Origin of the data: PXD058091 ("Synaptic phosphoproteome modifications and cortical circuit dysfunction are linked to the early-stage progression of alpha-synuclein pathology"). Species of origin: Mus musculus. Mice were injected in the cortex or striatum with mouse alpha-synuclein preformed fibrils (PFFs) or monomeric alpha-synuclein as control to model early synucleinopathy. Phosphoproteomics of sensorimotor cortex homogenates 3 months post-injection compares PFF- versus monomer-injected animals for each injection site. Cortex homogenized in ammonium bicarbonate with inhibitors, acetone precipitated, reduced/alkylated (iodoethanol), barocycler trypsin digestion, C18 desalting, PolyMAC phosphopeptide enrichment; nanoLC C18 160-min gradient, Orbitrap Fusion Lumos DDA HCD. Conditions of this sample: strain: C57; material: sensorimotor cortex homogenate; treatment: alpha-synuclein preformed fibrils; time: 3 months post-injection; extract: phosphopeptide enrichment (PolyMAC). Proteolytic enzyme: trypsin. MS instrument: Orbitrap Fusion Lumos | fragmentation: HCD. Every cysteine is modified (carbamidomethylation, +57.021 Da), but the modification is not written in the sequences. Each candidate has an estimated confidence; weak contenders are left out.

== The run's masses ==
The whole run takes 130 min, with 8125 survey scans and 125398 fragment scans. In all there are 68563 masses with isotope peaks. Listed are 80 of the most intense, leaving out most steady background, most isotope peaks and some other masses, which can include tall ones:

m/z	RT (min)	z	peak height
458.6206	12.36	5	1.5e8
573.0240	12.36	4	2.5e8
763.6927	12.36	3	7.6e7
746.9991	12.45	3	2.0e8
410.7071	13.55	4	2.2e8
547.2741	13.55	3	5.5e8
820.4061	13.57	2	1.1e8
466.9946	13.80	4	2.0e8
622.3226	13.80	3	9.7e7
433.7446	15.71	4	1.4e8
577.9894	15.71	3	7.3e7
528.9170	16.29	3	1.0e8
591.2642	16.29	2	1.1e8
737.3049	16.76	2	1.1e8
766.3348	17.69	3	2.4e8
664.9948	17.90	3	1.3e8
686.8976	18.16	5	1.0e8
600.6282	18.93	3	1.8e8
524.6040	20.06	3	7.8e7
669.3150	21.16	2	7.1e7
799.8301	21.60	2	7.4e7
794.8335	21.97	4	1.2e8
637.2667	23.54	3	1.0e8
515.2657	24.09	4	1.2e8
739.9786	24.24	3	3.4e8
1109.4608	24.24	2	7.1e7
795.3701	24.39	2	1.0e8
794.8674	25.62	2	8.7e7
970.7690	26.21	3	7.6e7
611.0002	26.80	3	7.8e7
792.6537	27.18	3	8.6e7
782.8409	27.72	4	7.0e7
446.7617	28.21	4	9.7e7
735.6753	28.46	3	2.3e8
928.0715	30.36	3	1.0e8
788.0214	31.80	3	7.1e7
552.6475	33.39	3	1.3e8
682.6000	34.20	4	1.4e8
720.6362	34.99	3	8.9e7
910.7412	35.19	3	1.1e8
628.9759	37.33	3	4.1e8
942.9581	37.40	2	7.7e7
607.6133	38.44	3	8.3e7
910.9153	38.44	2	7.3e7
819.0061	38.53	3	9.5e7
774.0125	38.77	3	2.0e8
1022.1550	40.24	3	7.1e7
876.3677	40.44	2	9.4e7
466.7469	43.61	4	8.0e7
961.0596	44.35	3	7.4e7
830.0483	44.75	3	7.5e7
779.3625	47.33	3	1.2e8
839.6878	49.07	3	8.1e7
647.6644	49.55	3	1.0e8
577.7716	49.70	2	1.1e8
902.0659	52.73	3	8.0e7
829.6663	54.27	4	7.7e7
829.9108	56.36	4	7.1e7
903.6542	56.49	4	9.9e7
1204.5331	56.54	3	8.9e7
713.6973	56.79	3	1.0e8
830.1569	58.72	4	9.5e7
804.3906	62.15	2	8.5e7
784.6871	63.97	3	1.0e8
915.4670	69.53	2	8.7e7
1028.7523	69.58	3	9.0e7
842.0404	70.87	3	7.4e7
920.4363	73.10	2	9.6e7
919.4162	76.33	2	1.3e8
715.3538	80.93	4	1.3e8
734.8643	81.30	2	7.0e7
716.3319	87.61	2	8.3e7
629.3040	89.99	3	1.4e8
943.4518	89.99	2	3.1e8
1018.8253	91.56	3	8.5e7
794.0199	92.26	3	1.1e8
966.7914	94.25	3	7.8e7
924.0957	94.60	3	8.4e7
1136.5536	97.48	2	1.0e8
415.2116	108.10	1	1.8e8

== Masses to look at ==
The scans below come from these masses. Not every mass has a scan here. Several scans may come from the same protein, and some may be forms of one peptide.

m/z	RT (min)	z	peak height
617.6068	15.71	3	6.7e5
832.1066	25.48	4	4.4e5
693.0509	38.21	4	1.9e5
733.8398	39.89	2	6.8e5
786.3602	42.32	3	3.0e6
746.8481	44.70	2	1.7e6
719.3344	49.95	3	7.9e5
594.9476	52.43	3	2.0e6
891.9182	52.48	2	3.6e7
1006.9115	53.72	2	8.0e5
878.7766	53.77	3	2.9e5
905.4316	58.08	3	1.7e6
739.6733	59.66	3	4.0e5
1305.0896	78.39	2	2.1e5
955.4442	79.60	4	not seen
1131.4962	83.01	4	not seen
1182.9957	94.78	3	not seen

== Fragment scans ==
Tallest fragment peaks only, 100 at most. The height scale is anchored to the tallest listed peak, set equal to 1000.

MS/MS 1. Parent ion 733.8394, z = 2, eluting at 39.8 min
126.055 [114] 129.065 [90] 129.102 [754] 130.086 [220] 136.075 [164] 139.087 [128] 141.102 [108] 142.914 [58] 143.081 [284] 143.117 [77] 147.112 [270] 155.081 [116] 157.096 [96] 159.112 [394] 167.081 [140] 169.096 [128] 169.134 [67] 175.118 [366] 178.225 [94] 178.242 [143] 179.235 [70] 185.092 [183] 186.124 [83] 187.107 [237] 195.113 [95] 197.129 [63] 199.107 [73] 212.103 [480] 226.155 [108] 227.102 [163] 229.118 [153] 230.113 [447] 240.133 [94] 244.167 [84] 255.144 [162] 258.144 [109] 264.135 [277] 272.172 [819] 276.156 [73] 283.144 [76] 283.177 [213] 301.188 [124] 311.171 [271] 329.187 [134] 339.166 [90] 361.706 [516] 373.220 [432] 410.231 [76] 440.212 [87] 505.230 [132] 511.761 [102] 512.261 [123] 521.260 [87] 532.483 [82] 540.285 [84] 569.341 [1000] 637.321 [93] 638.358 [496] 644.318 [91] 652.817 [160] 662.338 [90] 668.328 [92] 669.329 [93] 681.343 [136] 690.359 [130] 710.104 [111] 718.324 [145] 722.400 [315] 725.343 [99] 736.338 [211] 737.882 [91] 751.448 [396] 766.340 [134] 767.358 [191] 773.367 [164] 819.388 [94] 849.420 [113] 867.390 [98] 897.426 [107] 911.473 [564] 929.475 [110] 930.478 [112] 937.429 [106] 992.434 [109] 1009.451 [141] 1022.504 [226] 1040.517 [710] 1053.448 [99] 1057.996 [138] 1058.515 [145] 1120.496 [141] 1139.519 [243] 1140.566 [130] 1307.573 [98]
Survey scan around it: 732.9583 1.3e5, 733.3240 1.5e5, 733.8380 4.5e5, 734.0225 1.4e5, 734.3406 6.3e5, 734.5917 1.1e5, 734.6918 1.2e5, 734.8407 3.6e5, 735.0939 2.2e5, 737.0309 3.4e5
Proposed peptide: AASVECIS[Phospho]PVTPR (confidence 0.99)
Fragment annotation: 175.118 -> y(1), 272.172 -> y(2), 373.220 -> y(3), 569.341 -> y(5), 736.338 -> y(6), 849.420 -> y(7), 1009.451 -> y(8), 505.230 -> y(8)++, 143.081 -> b(2), 230.113 -> b(3), 255.144 -> y(2)-NH3, 638.358 -> y(6)-H3PO4, 718.324 -> y(6)-H2O, 751.448 -> y(7)-H3PO4, 911.473 -> y(8)-H3PO4, 992.434 -> y(8)-NH3, 1040.517 -> y(9)-H3PO4, 1120.496 -> y(9)-H2O, 1307.573 -> y(11)-NH3, 212.103 -> b(3)-H2O, 311.171 -> b(4)-H2O, 440.212 -> b(5)-H2O, 159.112 -> internal SV-CO, 169.096 -> internal SV-H2O, 169.134 -> internal PV-CO, 187.107 -> internal SV, 197.129 -> internal PV, 199.107 -> internal TP, 229.118 -> internal VE, 240.133 -> internal ASV-H2O, 258.144 -> internal ASV

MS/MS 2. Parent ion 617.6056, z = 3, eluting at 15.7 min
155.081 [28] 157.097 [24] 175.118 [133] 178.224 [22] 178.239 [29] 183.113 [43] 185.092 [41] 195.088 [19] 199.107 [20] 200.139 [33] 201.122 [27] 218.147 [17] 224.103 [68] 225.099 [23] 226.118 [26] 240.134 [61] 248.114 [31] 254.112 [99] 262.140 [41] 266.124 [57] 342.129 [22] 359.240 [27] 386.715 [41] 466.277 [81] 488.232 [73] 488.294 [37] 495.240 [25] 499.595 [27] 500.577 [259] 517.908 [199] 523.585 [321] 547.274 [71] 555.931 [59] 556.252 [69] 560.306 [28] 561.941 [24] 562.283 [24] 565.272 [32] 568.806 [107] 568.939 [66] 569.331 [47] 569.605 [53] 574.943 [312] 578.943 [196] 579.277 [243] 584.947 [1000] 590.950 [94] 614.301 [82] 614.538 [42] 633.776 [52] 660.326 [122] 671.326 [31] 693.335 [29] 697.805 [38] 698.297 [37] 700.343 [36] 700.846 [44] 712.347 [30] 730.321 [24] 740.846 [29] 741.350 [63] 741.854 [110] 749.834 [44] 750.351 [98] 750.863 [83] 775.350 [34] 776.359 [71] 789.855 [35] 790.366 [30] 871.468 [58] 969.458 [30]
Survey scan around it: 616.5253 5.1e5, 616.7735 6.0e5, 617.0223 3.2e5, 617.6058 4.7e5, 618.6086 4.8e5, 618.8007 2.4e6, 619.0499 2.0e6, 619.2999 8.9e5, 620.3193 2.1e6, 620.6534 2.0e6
Proposed peptide: SPS[Phospho]PGRREEDGDELAR (confidence 0.80) or S[Phospho]PSPGRREEDGDELAR (confidence 0.05)
The peaks do not settle the modification site.
Fragment annotation (top candidate): 175.118 -> y(1), 359.240 -> y(3), 660.326 -> y(6), 775.350 -> y(7), 750.351 -> y(13)++, 500.577 -> y(13)+++, 185.092 -> b(2), 693.335 -> y(12)-NH3++, 741.350 -> y(13)-H2O++, 741.854 -> y(13)-NH3++, 254.112 -> b(3)-H3PO4, 697.805 -> b(13)-H3PO4++, 789.855 -> b(15)-H3PO4++, 157.097 -> a(2), 584.947 -> prec-H3PO4+++

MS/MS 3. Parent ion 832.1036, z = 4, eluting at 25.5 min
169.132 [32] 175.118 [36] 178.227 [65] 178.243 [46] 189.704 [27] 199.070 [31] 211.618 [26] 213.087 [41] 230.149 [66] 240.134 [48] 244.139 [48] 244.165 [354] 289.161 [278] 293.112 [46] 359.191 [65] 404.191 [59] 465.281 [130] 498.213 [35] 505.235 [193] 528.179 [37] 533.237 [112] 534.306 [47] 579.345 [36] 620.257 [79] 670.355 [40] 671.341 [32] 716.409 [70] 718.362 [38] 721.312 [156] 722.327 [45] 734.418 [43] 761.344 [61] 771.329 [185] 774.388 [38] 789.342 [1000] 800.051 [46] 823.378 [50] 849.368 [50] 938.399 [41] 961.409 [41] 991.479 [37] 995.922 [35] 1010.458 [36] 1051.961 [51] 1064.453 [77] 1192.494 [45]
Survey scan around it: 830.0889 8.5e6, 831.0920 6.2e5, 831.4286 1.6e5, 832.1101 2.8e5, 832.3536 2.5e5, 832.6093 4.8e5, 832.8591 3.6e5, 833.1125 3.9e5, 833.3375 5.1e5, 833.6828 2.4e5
Proposed peptide: TKEYVSNDATQS[Phospho]DDEEKLQSQQTDTDGGR (confidence 0.60) or TKEYVS[Phospho]NDATQSDDEEKLQSQQTDTDGGR (confidence 0.15) or TKEYVSNDAT[Phospho]QSDDEEKLQSQQTDTDGGR (confidence 0.10) or none of these (confidence 0.15)
The peaks do not settle the modification site.
Fragment annotation (top candidate): 175.118 -> y(1), 289.161 -> y(3), 404.191 -> y(4), 505.235 -> y(5), 620.257 -> y(6), 721.312 -> y(7), 849.368 -> y(8), 1064.453 -> y(10), 961.409 -> y(17)++, 230.149 -> b(2), 359.191 -> b(3), 995.922 -> y(18)-H3PO4++

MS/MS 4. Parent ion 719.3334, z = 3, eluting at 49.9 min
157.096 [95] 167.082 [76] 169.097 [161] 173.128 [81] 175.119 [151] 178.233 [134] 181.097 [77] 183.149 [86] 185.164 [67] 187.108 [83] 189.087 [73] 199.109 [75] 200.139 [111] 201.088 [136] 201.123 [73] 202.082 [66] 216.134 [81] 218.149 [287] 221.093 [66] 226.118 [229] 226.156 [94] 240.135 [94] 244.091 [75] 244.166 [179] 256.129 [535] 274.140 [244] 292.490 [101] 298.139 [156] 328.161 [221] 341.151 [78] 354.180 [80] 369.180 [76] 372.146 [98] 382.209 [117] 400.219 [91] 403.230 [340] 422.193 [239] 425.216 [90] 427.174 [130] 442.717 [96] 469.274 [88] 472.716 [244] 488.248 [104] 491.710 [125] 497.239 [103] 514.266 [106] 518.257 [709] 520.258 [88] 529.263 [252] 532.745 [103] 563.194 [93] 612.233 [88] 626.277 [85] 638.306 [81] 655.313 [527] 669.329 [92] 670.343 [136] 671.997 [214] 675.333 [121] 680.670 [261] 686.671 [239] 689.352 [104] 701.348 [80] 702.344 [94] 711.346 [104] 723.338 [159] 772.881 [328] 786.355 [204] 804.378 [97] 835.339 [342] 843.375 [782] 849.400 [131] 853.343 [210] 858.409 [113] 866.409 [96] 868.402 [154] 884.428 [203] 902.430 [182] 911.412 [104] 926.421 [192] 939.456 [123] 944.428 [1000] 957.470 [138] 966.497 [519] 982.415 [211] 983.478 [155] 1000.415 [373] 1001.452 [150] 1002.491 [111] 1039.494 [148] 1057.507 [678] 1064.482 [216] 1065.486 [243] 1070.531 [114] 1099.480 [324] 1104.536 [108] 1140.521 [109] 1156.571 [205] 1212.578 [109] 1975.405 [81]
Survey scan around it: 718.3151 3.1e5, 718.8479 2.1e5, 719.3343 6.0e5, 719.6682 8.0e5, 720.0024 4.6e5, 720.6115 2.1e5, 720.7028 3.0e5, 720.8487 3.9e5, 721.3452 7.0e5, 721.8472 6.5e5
Proposed peptide: KST[Phospho]TNPGSFVLTGMHN[Deamidated]GQAK (confidence 0.85) or none of these (confidence 0.15)
Fragment annotation: 218.149 -> y(2), 403.230 -> y(4), 518.257 -> y(5), 655.313 -> y(6), 328.161 -> y(6)++, 786.355 -> y(7), 843.375 -> y(8), 422.193 -> y(8)++, 944.428 -> y(9), 472.716 -> y(9)++, 1057.507 -> y(10), 529.263 -> y(10)++, 1156.571 -> y(11), 772.881 -> y(15)++, 216.134 -> b(2), 612.233 -> b(5), 853.343 -> b(8), 427.174 -> b(8)++, 1000.415 -> b(9), 1099.480 -> b(10), 1212.578 -> b(11), 200.139 -> y(2)-H2O, 201.123 -> y(2)-NH3, 926.421 -> y(9)-H2O, 1039.494 -> y(10)-H2O, 520.258 -> y(10)-H2O++, 199.109 -> b(2)-NH3, 400.219 -> b(4)-H3PO4, 514.266 -> b(5)-H3PO4, 835.339 -> b(8)-H2O, 902.430 -> b(9)-H3PO4, 982.415 -> b(9)-H2O, 491.710 -> b(9)-H2O++, 702.344 -> b(14)-H3PO4++, 686.671 -> prec-H3PO4+++, 488.248 -> internal PGSFV

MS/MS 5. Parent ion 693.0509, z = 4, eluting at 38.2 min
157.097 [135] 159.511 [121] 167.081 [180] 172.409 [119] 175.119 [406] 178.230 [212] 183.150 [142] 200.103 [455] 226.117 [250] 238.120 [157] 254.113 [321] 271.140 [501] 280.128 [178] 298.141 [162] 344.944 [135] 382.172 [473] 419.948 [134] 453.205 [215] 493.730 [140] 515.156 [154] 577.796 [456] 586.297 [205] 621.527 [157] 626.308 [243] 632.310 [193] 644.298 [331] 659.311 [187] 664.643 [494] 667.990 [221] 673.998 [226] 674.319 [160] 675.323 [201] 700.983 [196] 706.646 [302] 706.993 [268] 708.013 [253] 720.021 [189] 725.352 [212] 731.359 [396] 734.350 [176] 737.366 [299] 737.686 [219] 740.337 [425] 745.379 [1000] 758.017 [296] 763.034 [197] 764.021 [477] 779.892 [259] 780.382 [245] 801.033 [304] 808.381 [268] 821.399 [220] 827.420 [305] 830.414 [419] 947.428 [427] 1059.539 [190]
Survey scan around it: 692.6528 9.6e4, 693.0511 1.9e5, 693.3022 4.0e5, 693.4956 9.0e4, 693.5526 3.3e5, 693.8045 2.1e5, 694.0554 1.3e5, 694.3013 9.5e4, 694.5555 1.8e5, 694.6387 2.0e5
Proposed peptide: [Gln->pyro-Glu]-QAAQATGS[Phospho]PHTS[Phospho]PTHGGGRPMPMPVR (confidence 0.80) or [Gln->pyro-Glu]-QAAQAT[Phospho]GSPHTS[Phospho]PTHGGGRPMPMPVR (confidence 0.05) or none of these (confidence 0.15)
The peaks do not settle the modification site.
Fragment annotation (top candidate): 175.119 -> y(1), 827.420 -> y(7), 577.796 -> y(11)++, 745.379 -> y(14)++, 664.643 -> y(18)+++, 254.113 -> b(3), 382.172 -> b(4), 453.205 -> b(5), 779.892 -> y(15)-H3PO4++, 830.414 -> y(16)-H3PO4++, 226.117 -> a(3), 271.140 -> internal AAQ

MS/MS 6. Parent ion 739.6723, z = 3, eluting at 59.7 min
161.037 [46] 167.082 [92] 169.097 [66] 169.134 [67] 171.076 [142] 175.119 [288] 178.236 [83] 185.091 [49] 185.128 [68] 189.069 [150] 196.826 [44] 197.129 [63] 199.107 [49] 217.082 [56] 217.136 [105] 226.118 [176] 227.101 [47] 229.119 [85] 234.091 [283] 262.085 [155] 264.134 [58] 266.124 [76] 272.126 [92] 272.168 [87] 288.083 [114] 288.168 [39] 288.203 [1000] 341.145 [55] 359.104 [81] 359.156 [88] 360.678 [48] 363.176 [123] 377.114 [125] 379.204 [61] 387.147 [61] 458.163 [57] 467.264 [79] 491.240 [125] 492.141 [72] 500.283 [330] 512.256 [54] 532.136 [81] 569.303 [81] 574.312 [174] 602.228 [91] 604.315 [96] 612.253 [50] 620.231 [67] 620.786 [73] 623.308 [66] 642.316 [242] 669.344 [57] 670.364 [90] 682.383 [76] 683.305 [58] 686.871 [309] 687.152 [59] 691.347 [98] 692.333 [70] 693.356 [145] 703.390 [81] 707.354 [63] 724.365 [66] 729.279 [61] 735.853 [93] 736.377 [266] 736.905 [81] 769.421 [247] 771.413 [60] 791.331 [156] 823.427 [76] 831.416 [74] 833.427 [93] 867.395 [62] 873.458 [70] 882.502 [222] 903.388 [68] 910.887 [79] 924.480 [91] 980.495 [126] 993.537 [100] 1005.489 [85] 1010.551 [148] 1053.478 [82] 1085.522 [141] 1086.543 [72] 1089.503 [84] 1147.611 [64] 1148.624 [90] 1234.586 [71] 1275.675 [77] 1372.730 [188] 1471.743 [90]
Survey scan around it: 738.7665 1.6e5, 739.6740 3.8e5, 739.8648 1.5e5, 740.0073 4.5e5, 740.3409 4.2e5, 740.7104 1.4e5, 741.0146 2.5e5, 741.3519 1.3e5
Proposed peptide: CTDN[Deamidated]GVVPQHQLS[Phospho]ISPDIR (confidence 0.55) or CTDNGVVPQHQLSIS[Phospho]PDIR via the M+1 peak (confidence 0.35)
Fragment annotation (top candidate): 175.119 -> y(1), 288.203 -> y(2), 500.283 -> y(4), 867.395 -> y(7), 980.495 -> y(8), 623.308 -> y(10)++, 735.853 -> y(12)++, 262.085 -> b(2), 377.114 -> b(3), 492.141 -> b(4), 569.303 -> y(5)-H2O, 682.383 -> y(6)-H2O, 769.421 -> y(7)-H3PO4, 882.502 -> y(8)-H3PO4, 1010.551 -> y(9)-H3PO4, 1147.611 -> y(10)-H3PO4, 574.312 -> y(10)-H3PO4++, 1275.675 -> y(11)-H3PO4, 1372.730 -> y(12)-H3PO4, 686.871 -> y(12)-H3PO4++, 359.104 -> b(3)-H2O, 532.136 -> b(5)-NH3, 729.279 -> b(7)-H2O, 234.091 -> a(2), 167.082 -> internal SP-H2O, 169.134 -> internal VP-CO, 185.091 -> internal SP, 197.129 -> internal VP, 217.082 -> internal TD, 226.118 -> internal PQ, 229.119 -> internal DI, 266.124 -> internal QH, 272.126 -> internal N[Deamidated]GV, 288.083 -> internal DN[Deamidated]G, 363.176 -> internal PQH, 491.240 -> internal PQHQ, 1148.624 -> y(10)-H3PO4 iso1

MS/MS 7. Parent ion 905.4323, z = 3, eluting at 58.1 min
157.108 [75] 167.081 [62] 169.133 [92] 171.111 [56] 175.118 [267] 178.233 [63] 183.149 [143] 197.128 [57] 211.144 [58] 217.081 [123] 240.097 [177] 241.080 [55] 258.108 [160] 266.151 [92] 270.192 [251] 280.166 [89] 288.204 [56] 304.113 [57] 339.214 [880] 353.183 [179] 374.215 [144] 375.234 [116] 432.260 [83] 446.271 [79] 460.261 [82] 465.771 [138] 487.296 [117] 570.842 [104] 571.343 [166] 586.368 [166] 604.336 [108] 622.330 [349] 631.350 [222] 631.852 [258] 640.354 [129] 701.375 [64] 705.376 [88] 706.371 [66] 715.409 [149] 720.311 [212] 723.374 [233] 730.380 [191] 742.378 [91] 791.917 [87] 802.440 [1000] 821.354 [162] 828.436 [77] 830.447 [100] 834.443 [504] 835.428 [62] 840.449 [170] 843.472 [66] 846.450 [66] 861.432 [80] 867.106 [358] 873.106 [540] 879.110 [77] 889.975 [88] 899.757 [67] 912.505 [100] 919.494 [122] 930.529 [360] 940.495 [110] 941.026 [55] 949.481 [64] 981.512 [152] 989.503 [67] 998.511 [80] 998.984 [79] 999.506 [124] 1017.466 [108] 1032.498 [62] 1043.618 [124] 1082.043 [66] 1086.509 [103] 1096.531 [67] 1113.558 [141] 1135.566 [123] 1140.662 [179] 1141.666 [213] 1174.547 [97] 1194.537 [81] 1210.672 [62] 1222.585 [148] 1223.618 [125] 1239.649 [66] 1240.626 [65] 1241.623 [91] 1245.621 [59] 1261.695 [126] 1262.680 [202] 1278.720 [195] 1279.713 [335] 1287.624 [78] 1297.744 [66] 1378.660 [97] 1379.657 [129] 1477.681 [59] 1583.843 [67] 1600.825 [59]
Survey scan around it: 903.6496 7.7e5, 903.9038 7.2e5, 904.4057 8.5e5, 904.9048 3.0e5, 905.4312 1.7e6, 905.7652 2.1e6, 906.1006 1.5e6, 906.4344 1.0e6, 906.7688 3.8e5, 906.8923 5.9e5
Proposed peptide: RIS[Phospho]PADTPVSESSS[Phospho]PLKSEVLAQR (confidence 0.50) or RIS[Phospho]PADTPVS[Phospho]ESSSPLKSEVLAQR (confidence 0.20) or RIS[Phospho]PADTPVSESS[Phospho]SPLKSEVLAQR (confidence 0.15) or RIS[Phospho]PADTPVSES[Phospho]SSPLKSEVLAQR (confidence 0.15)
The peaks do not settle the modification site.
Fragment annotation (top candidate): 175.118 -> y(1), 374.215 -> y(3), 487.296 -> y(4), 586.368 -> y(5), 715.409 -> y(6), 802.440 -> y(7), 930.529 -> y(8), 465.771 -> y(8)++, 1043.618 -> y(9), 1140.662 -> y(10), 570.842 -> y(10)++, 270.192 -> b(2), 720.311 -> b(6), 821.354 -> b(7), 1017.466 -> b(9), 157.108 -> y(1)-H2O, 339.214 -> b(3)-H3PO4, 622.330 -> b(6)-H3PO4, 723.374 -> b(7)-H3PO4, 919.494 -> b(9)-H3PO4, 460.261 -> b(9)-H3PO4++, 1086.509 -> b(10)-H2O, 1135.566 -> b(11)-H3PO4, 1222.585 -> b(12)-H3PO4, 899.757 -> prec-NH3+++, 304.113 -> internal SES, 1141.666 -> y(10) iso1

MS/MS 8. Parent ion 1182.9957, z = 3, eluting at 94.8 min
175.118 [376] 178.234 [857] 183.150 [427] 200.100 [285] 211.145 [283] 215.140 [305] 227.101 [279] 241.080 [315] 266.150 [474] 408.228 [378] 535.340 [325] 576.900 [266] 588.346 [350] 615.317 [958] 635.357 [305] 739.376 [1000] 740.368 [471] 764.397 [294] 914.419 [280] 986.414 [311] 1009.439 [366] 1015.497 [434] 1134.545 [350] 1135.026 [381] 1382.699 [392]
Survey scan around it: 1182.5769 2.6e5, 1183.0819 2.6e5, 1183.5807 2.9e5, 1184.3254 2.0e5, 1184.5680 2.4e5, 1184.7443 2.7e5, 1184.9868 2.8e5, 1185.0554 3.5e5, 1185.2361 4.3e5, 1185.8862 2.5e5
Proposed peptide: unidentified

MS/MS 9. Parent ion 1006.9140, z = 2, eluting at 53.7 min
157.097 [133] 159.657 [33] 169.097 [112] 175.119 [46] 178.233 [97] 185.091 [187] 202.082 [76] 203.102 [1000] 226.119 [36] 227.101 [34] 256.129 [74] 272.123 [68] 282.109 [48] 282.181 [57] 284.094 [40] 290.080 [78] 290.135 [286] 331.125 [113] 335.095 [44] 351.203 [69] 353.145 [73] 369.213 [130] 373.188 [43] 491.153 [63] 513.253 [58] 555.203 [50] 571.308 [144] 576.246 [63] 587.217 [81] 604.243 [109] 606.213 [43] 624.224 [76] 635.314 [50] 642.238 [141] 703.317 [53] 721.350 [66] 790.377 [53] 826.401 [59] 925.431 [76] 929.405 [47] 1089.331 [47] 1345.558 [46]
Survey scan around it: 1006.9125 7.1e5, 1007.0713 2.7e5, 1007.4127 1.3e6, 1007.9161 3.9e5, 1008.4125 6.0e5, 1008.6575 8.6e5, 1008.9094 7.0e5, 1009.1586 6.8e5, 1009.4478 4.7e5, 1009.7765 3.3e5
Proposed peptide: SNECLVSDS[Phospho]PEGSPALSPS (confidence 0.45) or SNECLVSDSPEGS[Phospho]PALSPS (confidence 0.40) or none of these (confidence 0.15)
The peaks do not settle the modification site.
Fragment annotation (top candidate): 203.102 -> y(2), 290.135 -> y(3), 571.308 -> y(6), 202.082 -> b(2), 331.125 -> b(3), 491.153 -> b(4), 604.243 -> b(5), 185.091 -> y(2)-H2O, 272.123 -> y(3)-H2O, 826.401 -> y(9)-H2O, 587.217 -> b(5)-NH3, 576.246 -> a(5), 169.097 -> internal PA, 227.101 -> internal PE, 256.129 -> internal SPA, 282.181 -> internal PAL, 290.080 -> internal EC, 369.213 -> internal SPAL, 373.188 -> internal CLV

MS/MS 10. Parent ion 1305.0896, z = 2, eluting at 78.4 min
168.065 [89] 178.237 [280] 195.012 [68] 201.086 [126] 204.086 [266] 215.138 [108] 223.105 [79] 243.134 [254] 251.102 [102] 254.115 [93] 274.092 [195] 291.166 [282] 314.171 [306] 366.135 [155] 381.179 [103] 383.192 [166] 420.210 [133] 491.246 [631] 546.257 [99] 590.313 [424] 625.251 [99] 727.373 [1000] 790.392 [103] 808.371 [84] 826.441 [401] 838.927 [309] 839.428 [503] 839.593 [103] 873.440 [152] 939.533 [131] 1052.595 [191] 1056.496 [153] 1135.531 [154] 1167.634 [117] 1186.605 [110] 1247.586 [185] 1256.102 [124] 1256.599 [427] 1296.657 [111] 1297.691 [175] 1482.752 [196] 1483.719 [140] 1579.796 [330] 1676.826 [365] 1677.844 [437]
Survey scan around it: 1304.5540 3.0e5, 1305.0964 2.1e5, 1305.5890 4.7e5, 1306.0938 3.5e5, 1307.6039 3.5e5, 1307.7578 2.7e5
Proposed peptide: LEASYSDS[Phospho]PPGEEDLLVHVAEGSK (confidence 0.95)
Fragment annotation: 291.166 -> y(3), 420.210 -> y(4), 491.246 -> y(5), 590.313 -> y(6), 727.373 -> y(7), 826.441 -> y(8), 939.533 -> y(9), 1167.634 -> y(11), 1482.752 -> y(14), 1579.796 -> y(15), 838.927 -> y(16)++, 243.134 -> b(2), 314.171 -> b(3), 873.440 -> y(17)-H3PO4++, 383.192 -> b(4)-H2O, 546.257 -> b(5)-H2O, 215.138 -> a(2), 1256.102 -> prec-H3PO4++, 201.086 -> internal EA, 223.105 -> internal SY-CO, 251.102 -> internal SY, 381.179 -> internal PPGE, 839.428 -> y(16)++ iso1

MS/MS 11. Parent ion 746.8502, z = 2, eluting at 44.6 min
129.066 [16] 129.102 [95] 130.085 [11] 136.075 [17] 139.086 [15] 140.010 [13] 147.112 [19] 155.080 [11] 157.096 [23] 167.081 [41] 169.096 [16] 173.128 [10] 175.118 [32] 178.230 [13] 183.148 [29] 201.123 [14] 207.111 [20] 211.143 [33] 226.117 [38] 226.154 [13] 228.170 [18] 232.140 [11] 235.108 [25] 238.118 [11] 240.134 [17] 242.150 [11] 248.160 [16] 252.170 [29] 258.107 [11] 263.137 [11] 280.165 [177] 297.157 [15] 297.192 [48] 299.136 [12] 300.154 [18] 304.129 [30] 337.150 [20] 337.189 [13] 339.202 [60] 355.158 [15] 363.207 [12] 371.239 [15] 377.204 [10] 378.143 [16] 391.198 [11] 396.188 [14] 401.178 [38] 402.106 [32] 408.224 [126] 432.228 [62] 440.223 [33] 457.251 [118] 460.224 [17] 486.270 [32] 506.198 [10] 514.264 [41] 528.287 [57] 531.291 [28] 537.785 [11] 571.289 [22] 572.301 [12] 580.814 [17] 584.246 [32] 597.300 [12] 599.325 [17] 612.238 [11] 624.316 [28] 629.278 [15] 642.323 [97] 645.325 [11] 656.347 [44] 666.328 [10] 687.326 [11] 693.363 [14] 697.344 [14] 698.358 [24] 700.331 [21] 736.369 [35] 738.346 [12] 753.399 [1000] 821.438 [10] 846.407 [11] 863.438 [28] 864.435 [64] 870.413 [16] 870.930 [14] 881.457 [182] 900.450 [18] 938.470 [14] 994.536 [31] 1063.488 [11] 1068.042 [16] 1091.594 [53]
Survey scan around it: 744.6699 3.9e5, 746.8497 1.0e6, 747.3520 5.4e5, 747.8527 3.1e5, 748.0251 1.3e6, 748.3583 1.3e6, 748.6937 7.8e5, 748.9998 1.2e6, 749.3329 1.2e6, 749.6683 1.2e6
Proposed peptide: SFS[Phospho]PLQPGAAPQGR (confidence 0.98)
Fragment annotation: 175.118 -> y(1), 232.140 -> y(2), 457.251 -> y(4), 528.287 -> y(5), 599.325 -> y(6), 656.347 -> y(7), 753.399 -> y(8), 377.204 -> y(8)++, 881.457 -> y(9), 994.536 -> y(10), 1091.594 -> y(11), 235.108 -> b(2), 402.106 -> b(3), 612.238 -> b(5), 440.223 -> y(4)-NH3, 736.369 -> y(8)-NH3, 864.435 -> y(9)-NH3, 537.785 -> y(11)-NH3++, 580.814 -> y(12)-H3PO4++, 304.129 -> b(3)-H3PO4, 401.178 -> b(4)-H3PO4, 514.264 -> b(5)-H3PO4, 642.323 -> b(6)-H3PO4, 938.470 -> b(10)-H3PO4, 207.111 -> a(2), 584.246 -> a(5), 129.066 -> internal GA, 155.080 -> internal PG, 169.096 -> internal AP, 183.148 -> internal PL-CO, 211.143 -> internal PL, 226.117 -> internal QP, 240.134 -> internal AAP, 242.150 -> internal LQ, 297.157 -> internal APQ, 339.202 -> internal PLQ, 378.143 -> internal S[Phospho]PL, 506.198 -> internal S[Phospho]PLQ

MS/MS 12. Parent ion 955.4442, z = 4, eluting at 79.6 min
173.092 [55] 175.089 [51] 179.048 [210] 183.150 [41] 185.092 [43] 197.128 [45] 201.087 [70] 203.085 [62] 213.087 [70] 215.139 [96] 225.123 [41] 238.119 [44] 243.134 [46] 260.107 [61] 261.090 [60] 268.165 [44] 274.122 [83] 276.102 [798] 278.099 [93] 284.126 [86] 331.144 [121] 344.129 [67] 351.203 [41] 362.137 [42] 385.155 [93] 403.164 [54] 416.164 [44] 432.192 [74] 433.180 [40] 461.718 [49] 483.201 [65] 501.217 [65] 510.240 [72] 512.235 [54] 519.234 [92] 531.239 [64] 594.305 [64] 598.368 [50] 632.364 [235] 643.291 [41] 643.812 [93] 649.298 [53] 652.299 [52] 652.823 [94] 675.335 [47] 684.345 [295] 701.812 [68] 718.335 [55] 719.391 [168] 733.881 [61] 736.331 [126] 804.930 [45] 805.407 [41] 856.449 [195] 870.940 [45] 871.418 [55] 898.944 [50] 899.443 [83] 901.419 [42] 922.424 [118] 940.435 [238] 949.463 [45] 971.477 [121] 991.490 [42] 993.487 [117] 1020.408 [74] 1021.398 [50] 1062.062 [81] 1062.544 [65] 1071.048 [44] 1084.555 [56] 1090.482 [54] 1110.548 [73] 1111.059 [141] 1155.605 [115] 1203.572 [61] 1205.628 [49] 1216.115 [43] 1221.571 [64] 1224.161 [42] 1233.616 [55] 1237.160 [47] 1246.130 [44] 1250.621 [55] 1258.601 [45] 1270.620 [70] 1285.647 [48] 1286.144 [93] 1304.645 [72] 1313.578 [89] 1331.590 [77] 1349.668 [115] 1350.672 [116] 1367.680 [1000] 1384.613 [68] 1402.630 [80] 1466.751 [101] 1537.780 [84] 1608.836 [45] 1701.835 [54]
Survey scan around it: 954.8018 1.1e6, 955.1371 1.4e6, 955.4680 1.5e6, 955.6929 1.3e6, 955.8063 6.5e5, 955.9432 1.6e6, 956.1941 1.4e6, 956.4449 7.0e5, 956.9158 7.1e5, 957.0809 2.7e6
Proposed peptide: ELCSGPARS[Phospho]PPVAMETASTGMAAVPDALDHSPSSTLK (confidence 0.90) or ELCS[Phospho]GPARSPPVAMETASTGMAAVPDALDHSPSSTLK (confidence 0.05)
The peaks do not settle the modification site.
Fragment annotation (top candidate): 632.364 -> y(6), 719.391 -> y(7), 856.449 -> y(8), 971.477 -> y(9), 1084.555 -> y(10), 1155.605 -> y(11), 1270.620 -> y(12), 1367.680 -> y(13), 684.345 -> y(13)++, 1466.751 -> y(14), 733.881 -> y(14)++, 1537.780 -> y(15), 1608.836 -> y(16), 804.930 -> y(16)++, 898.944 -> y(18)++, 949.463 -> y(19)++, 243.134 -> b(2), 403.164 -> b(3), 871.418 -> b(8), 1331.590 -> b(12), 1402.630 -> b(13), 701.812 -> b(13)++, 1349.668 -> y(13)-H2O, 1350.672 -> y(13)-NH3, 675.335 -> y(13)-H2O++, 225.123 -> b(2)-H2O, 385.155 -> b(3)-H2O, 940.435 -> b(9)-H3PO4, 1020.408 -> b(9)-H2O, 1021.398 -> b(9)-NH3, 1233.616 -> b(12)-H3PO4, 1313.578 -> b(12)-H2O, 1304.645 -> b(13)-H3PO4, 1384.613 -> b(13)-H2O, 652.823 -> b(13)-H3PO4++, 718.335 -> b(14)-H3PO4++, 215.139 -> a(2), 173.092 -> internal TA, 175.089 -> internal AM-CO, 185.092 -> internal SP, 197.128 -> internal PV, 203.085 -> internal AM, 213.087 -> internal PD, 260.107 -> internal GMA, 261.090 -> internal ME, 268.165 -> internal PVA, 274.122 -> internal LC, 284.126 -> internal PDA, 331.144 -> internal GMAA, 344.129 -> internal MET-H2O, 362.137 -> internal MET, 512.235 -> internal PDALD, 649.298 -> internal PDALDH, 899.443 -> y(18)++ iso1

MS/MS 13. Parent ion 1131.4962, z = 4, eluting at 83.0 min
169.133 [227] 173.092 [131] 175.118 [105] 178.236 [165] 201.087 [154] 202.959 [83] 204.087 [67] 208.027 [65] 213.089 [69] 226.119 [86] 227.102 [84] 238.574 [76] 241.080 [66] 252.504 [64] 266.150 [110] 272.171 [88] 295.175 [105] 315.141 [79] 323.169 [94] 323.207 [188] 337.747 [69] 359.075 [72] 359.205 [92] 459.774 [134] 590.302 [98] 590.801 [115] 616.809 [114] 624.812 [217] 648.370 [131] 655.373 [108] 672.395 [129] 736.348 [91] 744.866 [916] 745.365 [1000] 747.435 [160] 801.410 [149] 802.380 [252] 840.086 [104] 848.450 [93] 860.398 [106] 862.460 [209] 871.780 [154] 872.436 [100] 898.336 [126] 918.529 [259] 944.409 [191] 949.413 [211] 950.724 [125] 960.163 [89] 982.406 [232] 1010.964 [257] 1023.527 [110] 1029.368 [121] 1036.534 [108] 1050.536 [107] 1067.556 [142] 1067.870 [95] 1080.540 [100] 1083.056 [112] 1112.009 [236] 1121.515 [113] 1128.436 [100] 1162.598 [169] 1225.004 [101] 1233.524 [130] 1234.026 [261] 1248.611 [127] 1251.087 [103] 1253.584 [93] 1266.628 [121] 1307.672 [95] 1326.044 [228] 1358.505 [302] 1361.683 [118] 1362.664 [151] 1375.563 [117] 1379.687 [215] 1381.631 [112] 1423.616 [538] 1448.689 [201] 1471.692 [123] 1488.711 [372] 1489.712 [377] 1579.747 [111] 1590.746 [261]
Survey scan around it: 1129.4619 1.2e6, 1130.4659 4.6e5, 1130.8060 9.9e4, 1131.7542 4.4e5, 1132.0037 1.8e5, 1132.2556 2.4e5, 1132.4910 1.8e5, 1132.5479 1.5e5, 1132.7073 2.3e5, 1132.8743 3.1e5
Proposed peptide: AEPPKPEVVDSTESIPVS[Phospho]DEDSDAMVDDPNDEDFVPFRPR (confidence 0.45) or AEPPKPEVVDS[Phospho]TESIPVSDEDSDAMVDDPNDEDFVPFRPR (confidence 0.30) or AEPPKPEVVDST[Phospho]ESIPVSDEDSDAMVDDPNDEDFVPFRPR (confidence 0.10) or none of these (confidence 0.15)
The peaks do not settle the modification site.
Fragment annotation (top candidate): 175.118 -> y(1), 272.171 -> y(2), 672.395 -> y(5), 918.529 -> y(7), 459.774 -> y(7)++, 1162.598 -> y(9), 1488.711 -> y(12), 744.866 -> y(12)++, 802.380 -> y(13)++, 1233.524 -> y(21)++, 201.087 -> b(2), 848.450 -> b(8), 1379.687 -> b(13), 655.373 -> y(5)-NH3, 1471.692 -> y(12)-NH3, 736.348 -> y(12)-NH3++, 1225.004 -> y(21)-NH3++, 1423.616 -> y(25)-H3PO4++, 616.809 -> b(12)-H2O++, 1362.664 -> b(13)-NH3, 1448.689 -> b(14)-H2O, 173.092 -> a(2), 323.207 -> internal PPK, 648.370 -> internal PPKPEV, 745.365 -> y(12)++ iso1, 1234.026 -> y(21)++ iso1, 1489.712 -> y(12) iso1

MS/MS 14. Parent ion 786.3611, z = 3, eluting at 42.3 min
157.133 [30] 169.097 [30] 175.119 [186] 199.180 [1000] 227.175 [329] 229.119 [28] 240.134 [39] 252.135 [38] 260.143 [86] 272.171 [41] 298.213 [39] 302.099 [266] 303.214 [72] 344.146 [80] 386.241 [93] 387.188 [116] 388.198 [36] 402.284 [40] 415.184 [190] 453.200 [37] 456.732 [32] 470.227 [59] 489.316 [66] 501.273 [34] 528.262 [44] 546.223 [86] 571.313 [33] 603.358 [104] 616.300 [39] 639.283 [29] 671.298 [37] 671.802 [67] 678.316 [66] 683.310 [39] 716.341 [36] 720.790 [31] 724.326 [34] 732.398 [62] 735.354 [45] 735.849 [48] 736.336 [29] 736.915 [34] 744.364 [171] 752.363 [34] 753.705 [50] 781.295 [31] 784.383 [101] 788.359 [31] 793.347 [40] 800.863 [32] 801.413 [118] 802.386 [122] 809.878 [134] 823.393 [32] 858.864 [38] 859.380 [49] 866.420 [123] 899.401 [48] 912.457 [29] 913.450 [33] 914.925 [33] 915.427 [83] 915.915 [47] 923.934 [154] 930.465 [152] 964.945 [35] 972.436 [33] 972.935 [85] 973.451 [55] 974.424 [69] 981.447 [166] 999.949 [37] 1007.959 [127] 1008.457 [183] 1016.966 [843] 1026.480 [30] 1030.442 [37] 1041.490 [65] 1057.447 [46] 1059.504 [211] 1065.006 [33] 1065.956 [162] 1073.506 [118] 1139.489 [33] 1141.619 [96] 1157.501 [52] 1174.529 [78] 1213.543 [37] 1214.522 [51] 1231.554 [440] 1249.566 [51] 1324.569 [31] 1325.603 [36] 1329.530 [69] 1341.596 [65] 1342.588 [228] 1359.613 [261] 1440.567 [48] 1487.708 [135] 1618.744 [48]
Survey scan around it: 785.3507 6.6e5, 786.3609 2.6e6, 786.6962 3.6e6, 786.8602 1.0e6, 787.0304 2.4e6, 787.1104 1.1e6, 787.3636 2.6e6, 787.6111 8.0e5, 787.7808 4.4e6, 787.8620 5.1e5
Proposed peptide: IIADDLMKQGDEES[Phospho]ENSVKR (confidence 0.99)
Fragment annotation: 175.119 -> y(1), 303.214 -> y(2), 402.284 -> y(3), 489.316 -> y(4), 603.358 -> y(5), 732.398 -> y(6), 899.401 -> y(7), 1329.530 -> y(11), 793.347 -> y(13)++, 858.864 -> y(14)++, 972.935 -> y(16)++, 1030.442 -> y(17)++, 1065.956 -> y(18)++, 227.175 -> b(2), 298.213 -> b(3), 528.262 -> b(5), 801.413 -> y(7)-H3PO4, 930.465 -> y(8)-H3PO4, 1059.504 -> y(9)-H3PO4, 1174.529 -> y(10)-H3PO4, 1231.554 -> y(11)-H3PO4, 1359.613 -> y(12)-H3PO4, 1440.567 -> y(12)-NH3, 720.790 -> y(12)-NH3++, 1487.708 -> y(13)-H3PO4, 744.364 -> y(13)-H3PO4++, 1618.744 -> y(14)-H3PO4, 809.878 -> y(14)-H3PO4++, 866.420 -> y(15)-H3PO4++, 923.934 -> y(16)-H3PO4++, 981.447 -> y(17)-H3PO4++, 1016.966 -> y(18)-H3PO4++, 1057.447 -> y(18)-NH3++, 1073.506 -> y(19)-H3PO4++, 199.180 -> a(2), 753.705 -> prec-H3PO4+++, 229.119 -> internal DL, 260.143 -> internal MK, 302.099 -> internal ADD, 344.146 -> internal DDL, 415.184 -> internal IADD

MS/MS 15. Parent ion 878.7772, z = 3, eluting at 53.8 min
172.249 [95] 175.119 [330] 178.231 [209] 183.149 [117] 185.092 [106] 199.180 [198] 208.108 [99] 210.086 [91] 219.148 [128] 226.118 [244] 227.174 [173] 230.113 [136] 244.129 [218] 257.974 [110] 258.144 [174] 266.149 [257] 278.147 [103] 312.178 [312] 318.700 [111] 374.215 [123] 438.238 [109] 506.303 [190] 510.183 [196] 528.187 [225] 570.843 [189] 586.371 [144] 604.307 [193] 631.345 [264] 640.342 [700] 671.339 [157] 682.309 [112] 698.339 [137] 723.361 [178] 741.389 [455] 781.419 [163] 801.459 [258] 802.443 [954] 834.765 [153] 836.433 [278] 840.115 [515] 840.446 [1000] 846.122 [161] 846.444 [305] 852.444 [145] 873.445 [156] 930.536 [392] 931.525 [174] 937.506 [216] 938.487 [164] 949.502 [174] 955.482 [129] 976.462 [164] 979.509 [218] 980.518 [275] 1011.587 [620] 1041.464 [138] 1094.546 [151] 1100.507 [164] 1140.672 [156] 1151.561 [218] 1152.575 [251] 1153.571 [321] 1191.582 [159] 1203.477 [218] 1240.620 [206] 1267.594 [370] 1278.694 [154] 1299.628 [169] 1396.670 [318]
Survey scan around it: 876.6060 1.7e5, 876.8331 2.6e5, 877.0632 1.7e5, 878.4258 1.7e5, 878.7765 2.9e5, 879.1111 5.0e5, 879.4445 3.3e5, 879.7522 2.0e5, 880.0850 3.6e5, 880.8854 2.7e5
Proposed peptide: RISPADTPVSESSS[Phospho]PLKSEVLAQR (confidence 0.70) or RISPADTPVSESS[Phospho]SPLKSEVLAQR (confidence 0.15) or none of these (confidence 0.15)
The peaks do not settle the modification site.
Fragment annotation (top candidate): 175.119 -> y(1), 374.215 -> y(3), 586.371 -> y(5), 802.443 -> y(7), 930.536 -> y(8), 1140.672 -> y(10), 570.843 -> y(10)++, 640.342 -> b(6), 741.389 -> b(7), 937.506 -> b(9), 1153.571 -> b(11), 1240.620 -> b(12), 1396.670 -> b(14)-H3PO4, 846.122 -> prec-H3PO4+++

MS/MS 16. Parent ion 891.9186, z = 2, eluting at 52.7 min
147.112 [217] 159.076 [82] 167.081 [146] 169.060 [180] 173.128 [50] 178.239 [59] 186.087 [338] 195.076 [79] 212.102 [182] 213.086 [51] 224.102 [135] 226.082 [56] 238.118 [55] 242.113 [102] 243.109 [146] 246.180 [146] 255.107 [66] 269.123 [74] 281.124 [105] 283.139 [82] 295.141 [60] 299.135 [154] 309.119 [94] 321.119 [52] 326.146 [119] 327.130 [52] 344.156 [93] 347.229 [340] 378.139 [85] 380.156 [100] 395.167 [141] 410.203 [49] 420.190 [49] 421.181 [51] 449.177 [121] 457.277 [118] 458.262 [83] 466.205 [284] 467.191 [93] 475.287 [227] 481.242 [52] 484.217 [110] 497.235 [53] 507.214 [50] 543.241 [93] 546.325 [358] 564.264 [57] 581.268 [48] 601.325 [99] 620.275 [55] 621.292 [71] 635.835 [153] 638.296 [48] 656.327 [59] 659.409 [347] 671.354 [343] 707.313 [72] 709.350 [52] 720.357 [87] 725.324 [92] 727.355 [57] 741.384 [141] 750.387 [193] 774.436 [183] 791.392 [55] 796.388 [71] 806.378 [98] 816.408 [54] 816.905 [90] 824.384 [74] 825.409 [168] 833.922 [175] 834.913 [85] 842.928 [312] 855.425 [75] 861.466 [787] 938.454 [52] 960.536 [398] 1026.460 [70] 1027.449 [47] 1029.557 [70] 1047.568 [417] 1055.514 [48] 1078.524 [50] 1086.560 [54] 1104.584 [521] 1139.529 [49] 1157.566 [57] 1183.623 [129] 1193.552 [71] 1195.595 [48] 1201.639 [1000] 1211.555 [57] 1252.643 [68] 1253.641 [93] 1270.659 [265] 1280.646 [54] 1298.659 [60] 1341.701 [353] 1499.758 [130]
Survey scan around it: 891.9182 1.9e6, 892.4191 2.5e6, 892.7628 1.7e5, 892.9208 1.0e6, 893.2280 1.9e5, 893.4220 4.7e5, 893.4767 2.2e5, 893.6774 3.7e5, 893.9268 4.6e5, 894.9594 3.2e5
Proposed peptide: GQGTAS[Phospho]PGSVSDLAQTVK (confidence 0.99)
Fragment annotation: 147.112 -> y(1), 246.180 -> y(2), 347.229 -> y(3), 475.287 -> y(4), 546.325 -> y(5), 659.409 -> y(6), 774.436 -> y(7), 861.466 -> y(8), 960.536 -> y(9), 1047.568 -> y(10), 1104.584 -> y(11), 1201.639 -> y(12), 601.325 -> y(12)++, 186.087 -> b(2), 243.109 -> b(3), 344.156 -> b(4), 457.277 -> y(4)-H2O, 458.262 -> y(4)-NH3, 1029.557 -> y(10)-H2O, 1183.623 -> y(12)-H2O, 1270.659 -> y(13)-H3PO4, 635.835 -> y(13)-H3PO4++, 1341.701 -> y(14)-H3PO4, 671.354 -> y(14)-H3PO4++, 1499.758 -> y(16)-H3PO4, 750.387 -> y(16)-H3PO4++, 169.060 -> b(2)-NH3, 226.082 -> b(3)-NH3, 326.146 -> b(4)-H2O, 327.130 -> b(4)-NH3, 484.217 -> b(6)-H3PO4, 581.268 -> b(7)-H3PO4, 725.324 -> b(9)-H3PO4, 824.384 -> b(10)-H3PO4, 1139.529 -> b(13)-H3PO4, 842.928 -> prec-H3PO4++, 159.076 -> internal GT, 224.102 -> internal PGS-H2O, 242.113 -> internal PGS, 543.241 -> internal PGSVSD

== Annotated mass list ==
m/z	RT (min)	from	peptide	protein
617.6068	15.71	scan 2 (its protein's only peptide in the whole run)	SPS[Phospho]PGRREEDGDELAR (site uncertain)	Cpox (rests on one peptide)
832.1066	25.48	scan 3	TKEYVSNDATQS[Phospho]DDEEKLQSQQTDTDGGR (site uncertain)	Wdr44
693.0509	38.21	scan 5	[Gln->pyro-Glu]-QAAQATGS[Phospho]PHTS[Phospho]PTHGGGRPMPMPVR (site uncertain)	Dtnb
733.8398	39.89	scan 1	AASVECIS[Phospho]PVTPR	Shc3
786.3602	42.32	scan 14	IIADDLMKQGDEES[Phospho]ENSVKR	Adcy9
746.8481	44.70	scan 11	SFS[Phospho]PLQPGAAPQGR	Atg9a
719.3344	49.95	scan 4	KST[Phospho]TNPGSFVLTGMHN[Deamidated]GQAK	Shc3
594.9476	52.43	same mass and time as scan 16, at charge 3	GQGTAS[Phospho]PGSVSDLAQTVK	Adcy9
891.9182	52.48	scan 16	GQGTAS[Phospho]PGSVSDLAQTVK	Adcy9
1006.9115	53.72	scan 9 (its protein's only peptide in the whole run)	SNECLVSDS[Phospho]PEGSPALSPS (site uncertain)	Rundc3a (rests on one peptide)
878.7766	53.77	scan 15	RISPADTPVSESSS[Phospho]PLKSEVLAQR (site uncertain)	Tbr1
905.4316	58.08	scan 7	RIS[Phospho]PADTPVSESSS[Phospho]PLKSEVLAQR (site uncertain)	Tbr1
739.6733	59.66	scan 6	CTDN[Deamidated]GVVPQHQLS[Phospho]ISPDIR (modification uncertain)	Adcy9
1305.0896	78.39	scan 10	LEASYSDS[Phospho]PPGEEDLLVHVAEGSK	Atg9a
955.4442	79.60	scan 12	ELCSGPARS[Phospho]PPVAMETASTGMAAVPDALDHSPSSTLK (site uncertain)	Rtn1
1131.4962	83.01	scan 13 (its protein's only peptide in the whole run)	AEPPKPEVVDSTESIPVS[Phospho]DEDSDAMVDDPNDEDFVPFRPR (only a guess)	Zmym3, if the peptide is right (rests on one peptide)
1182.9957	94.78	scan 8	not assigned	-

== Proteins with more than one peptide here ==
- Scans 1 and 4: 2 peptides of SHC-transforming protein 3 (Shc3, Q61120). These scans cover residues 352-364 and 403-422 of its 474 residues.
- Scans 6, 14 and 16: 3 peptides of Adenylate cyclase type 9 (Adcy9, P51830). These scans cover residues 341-360, 605-622 and 1245-1263 of its 1353 residues.
- Scans 10 and 11: 2 peptides of Autophagy-related protein 9A (Atg9a, Q68FE2). These scans cover residues 11-34 and 654-667 of its 839 residues.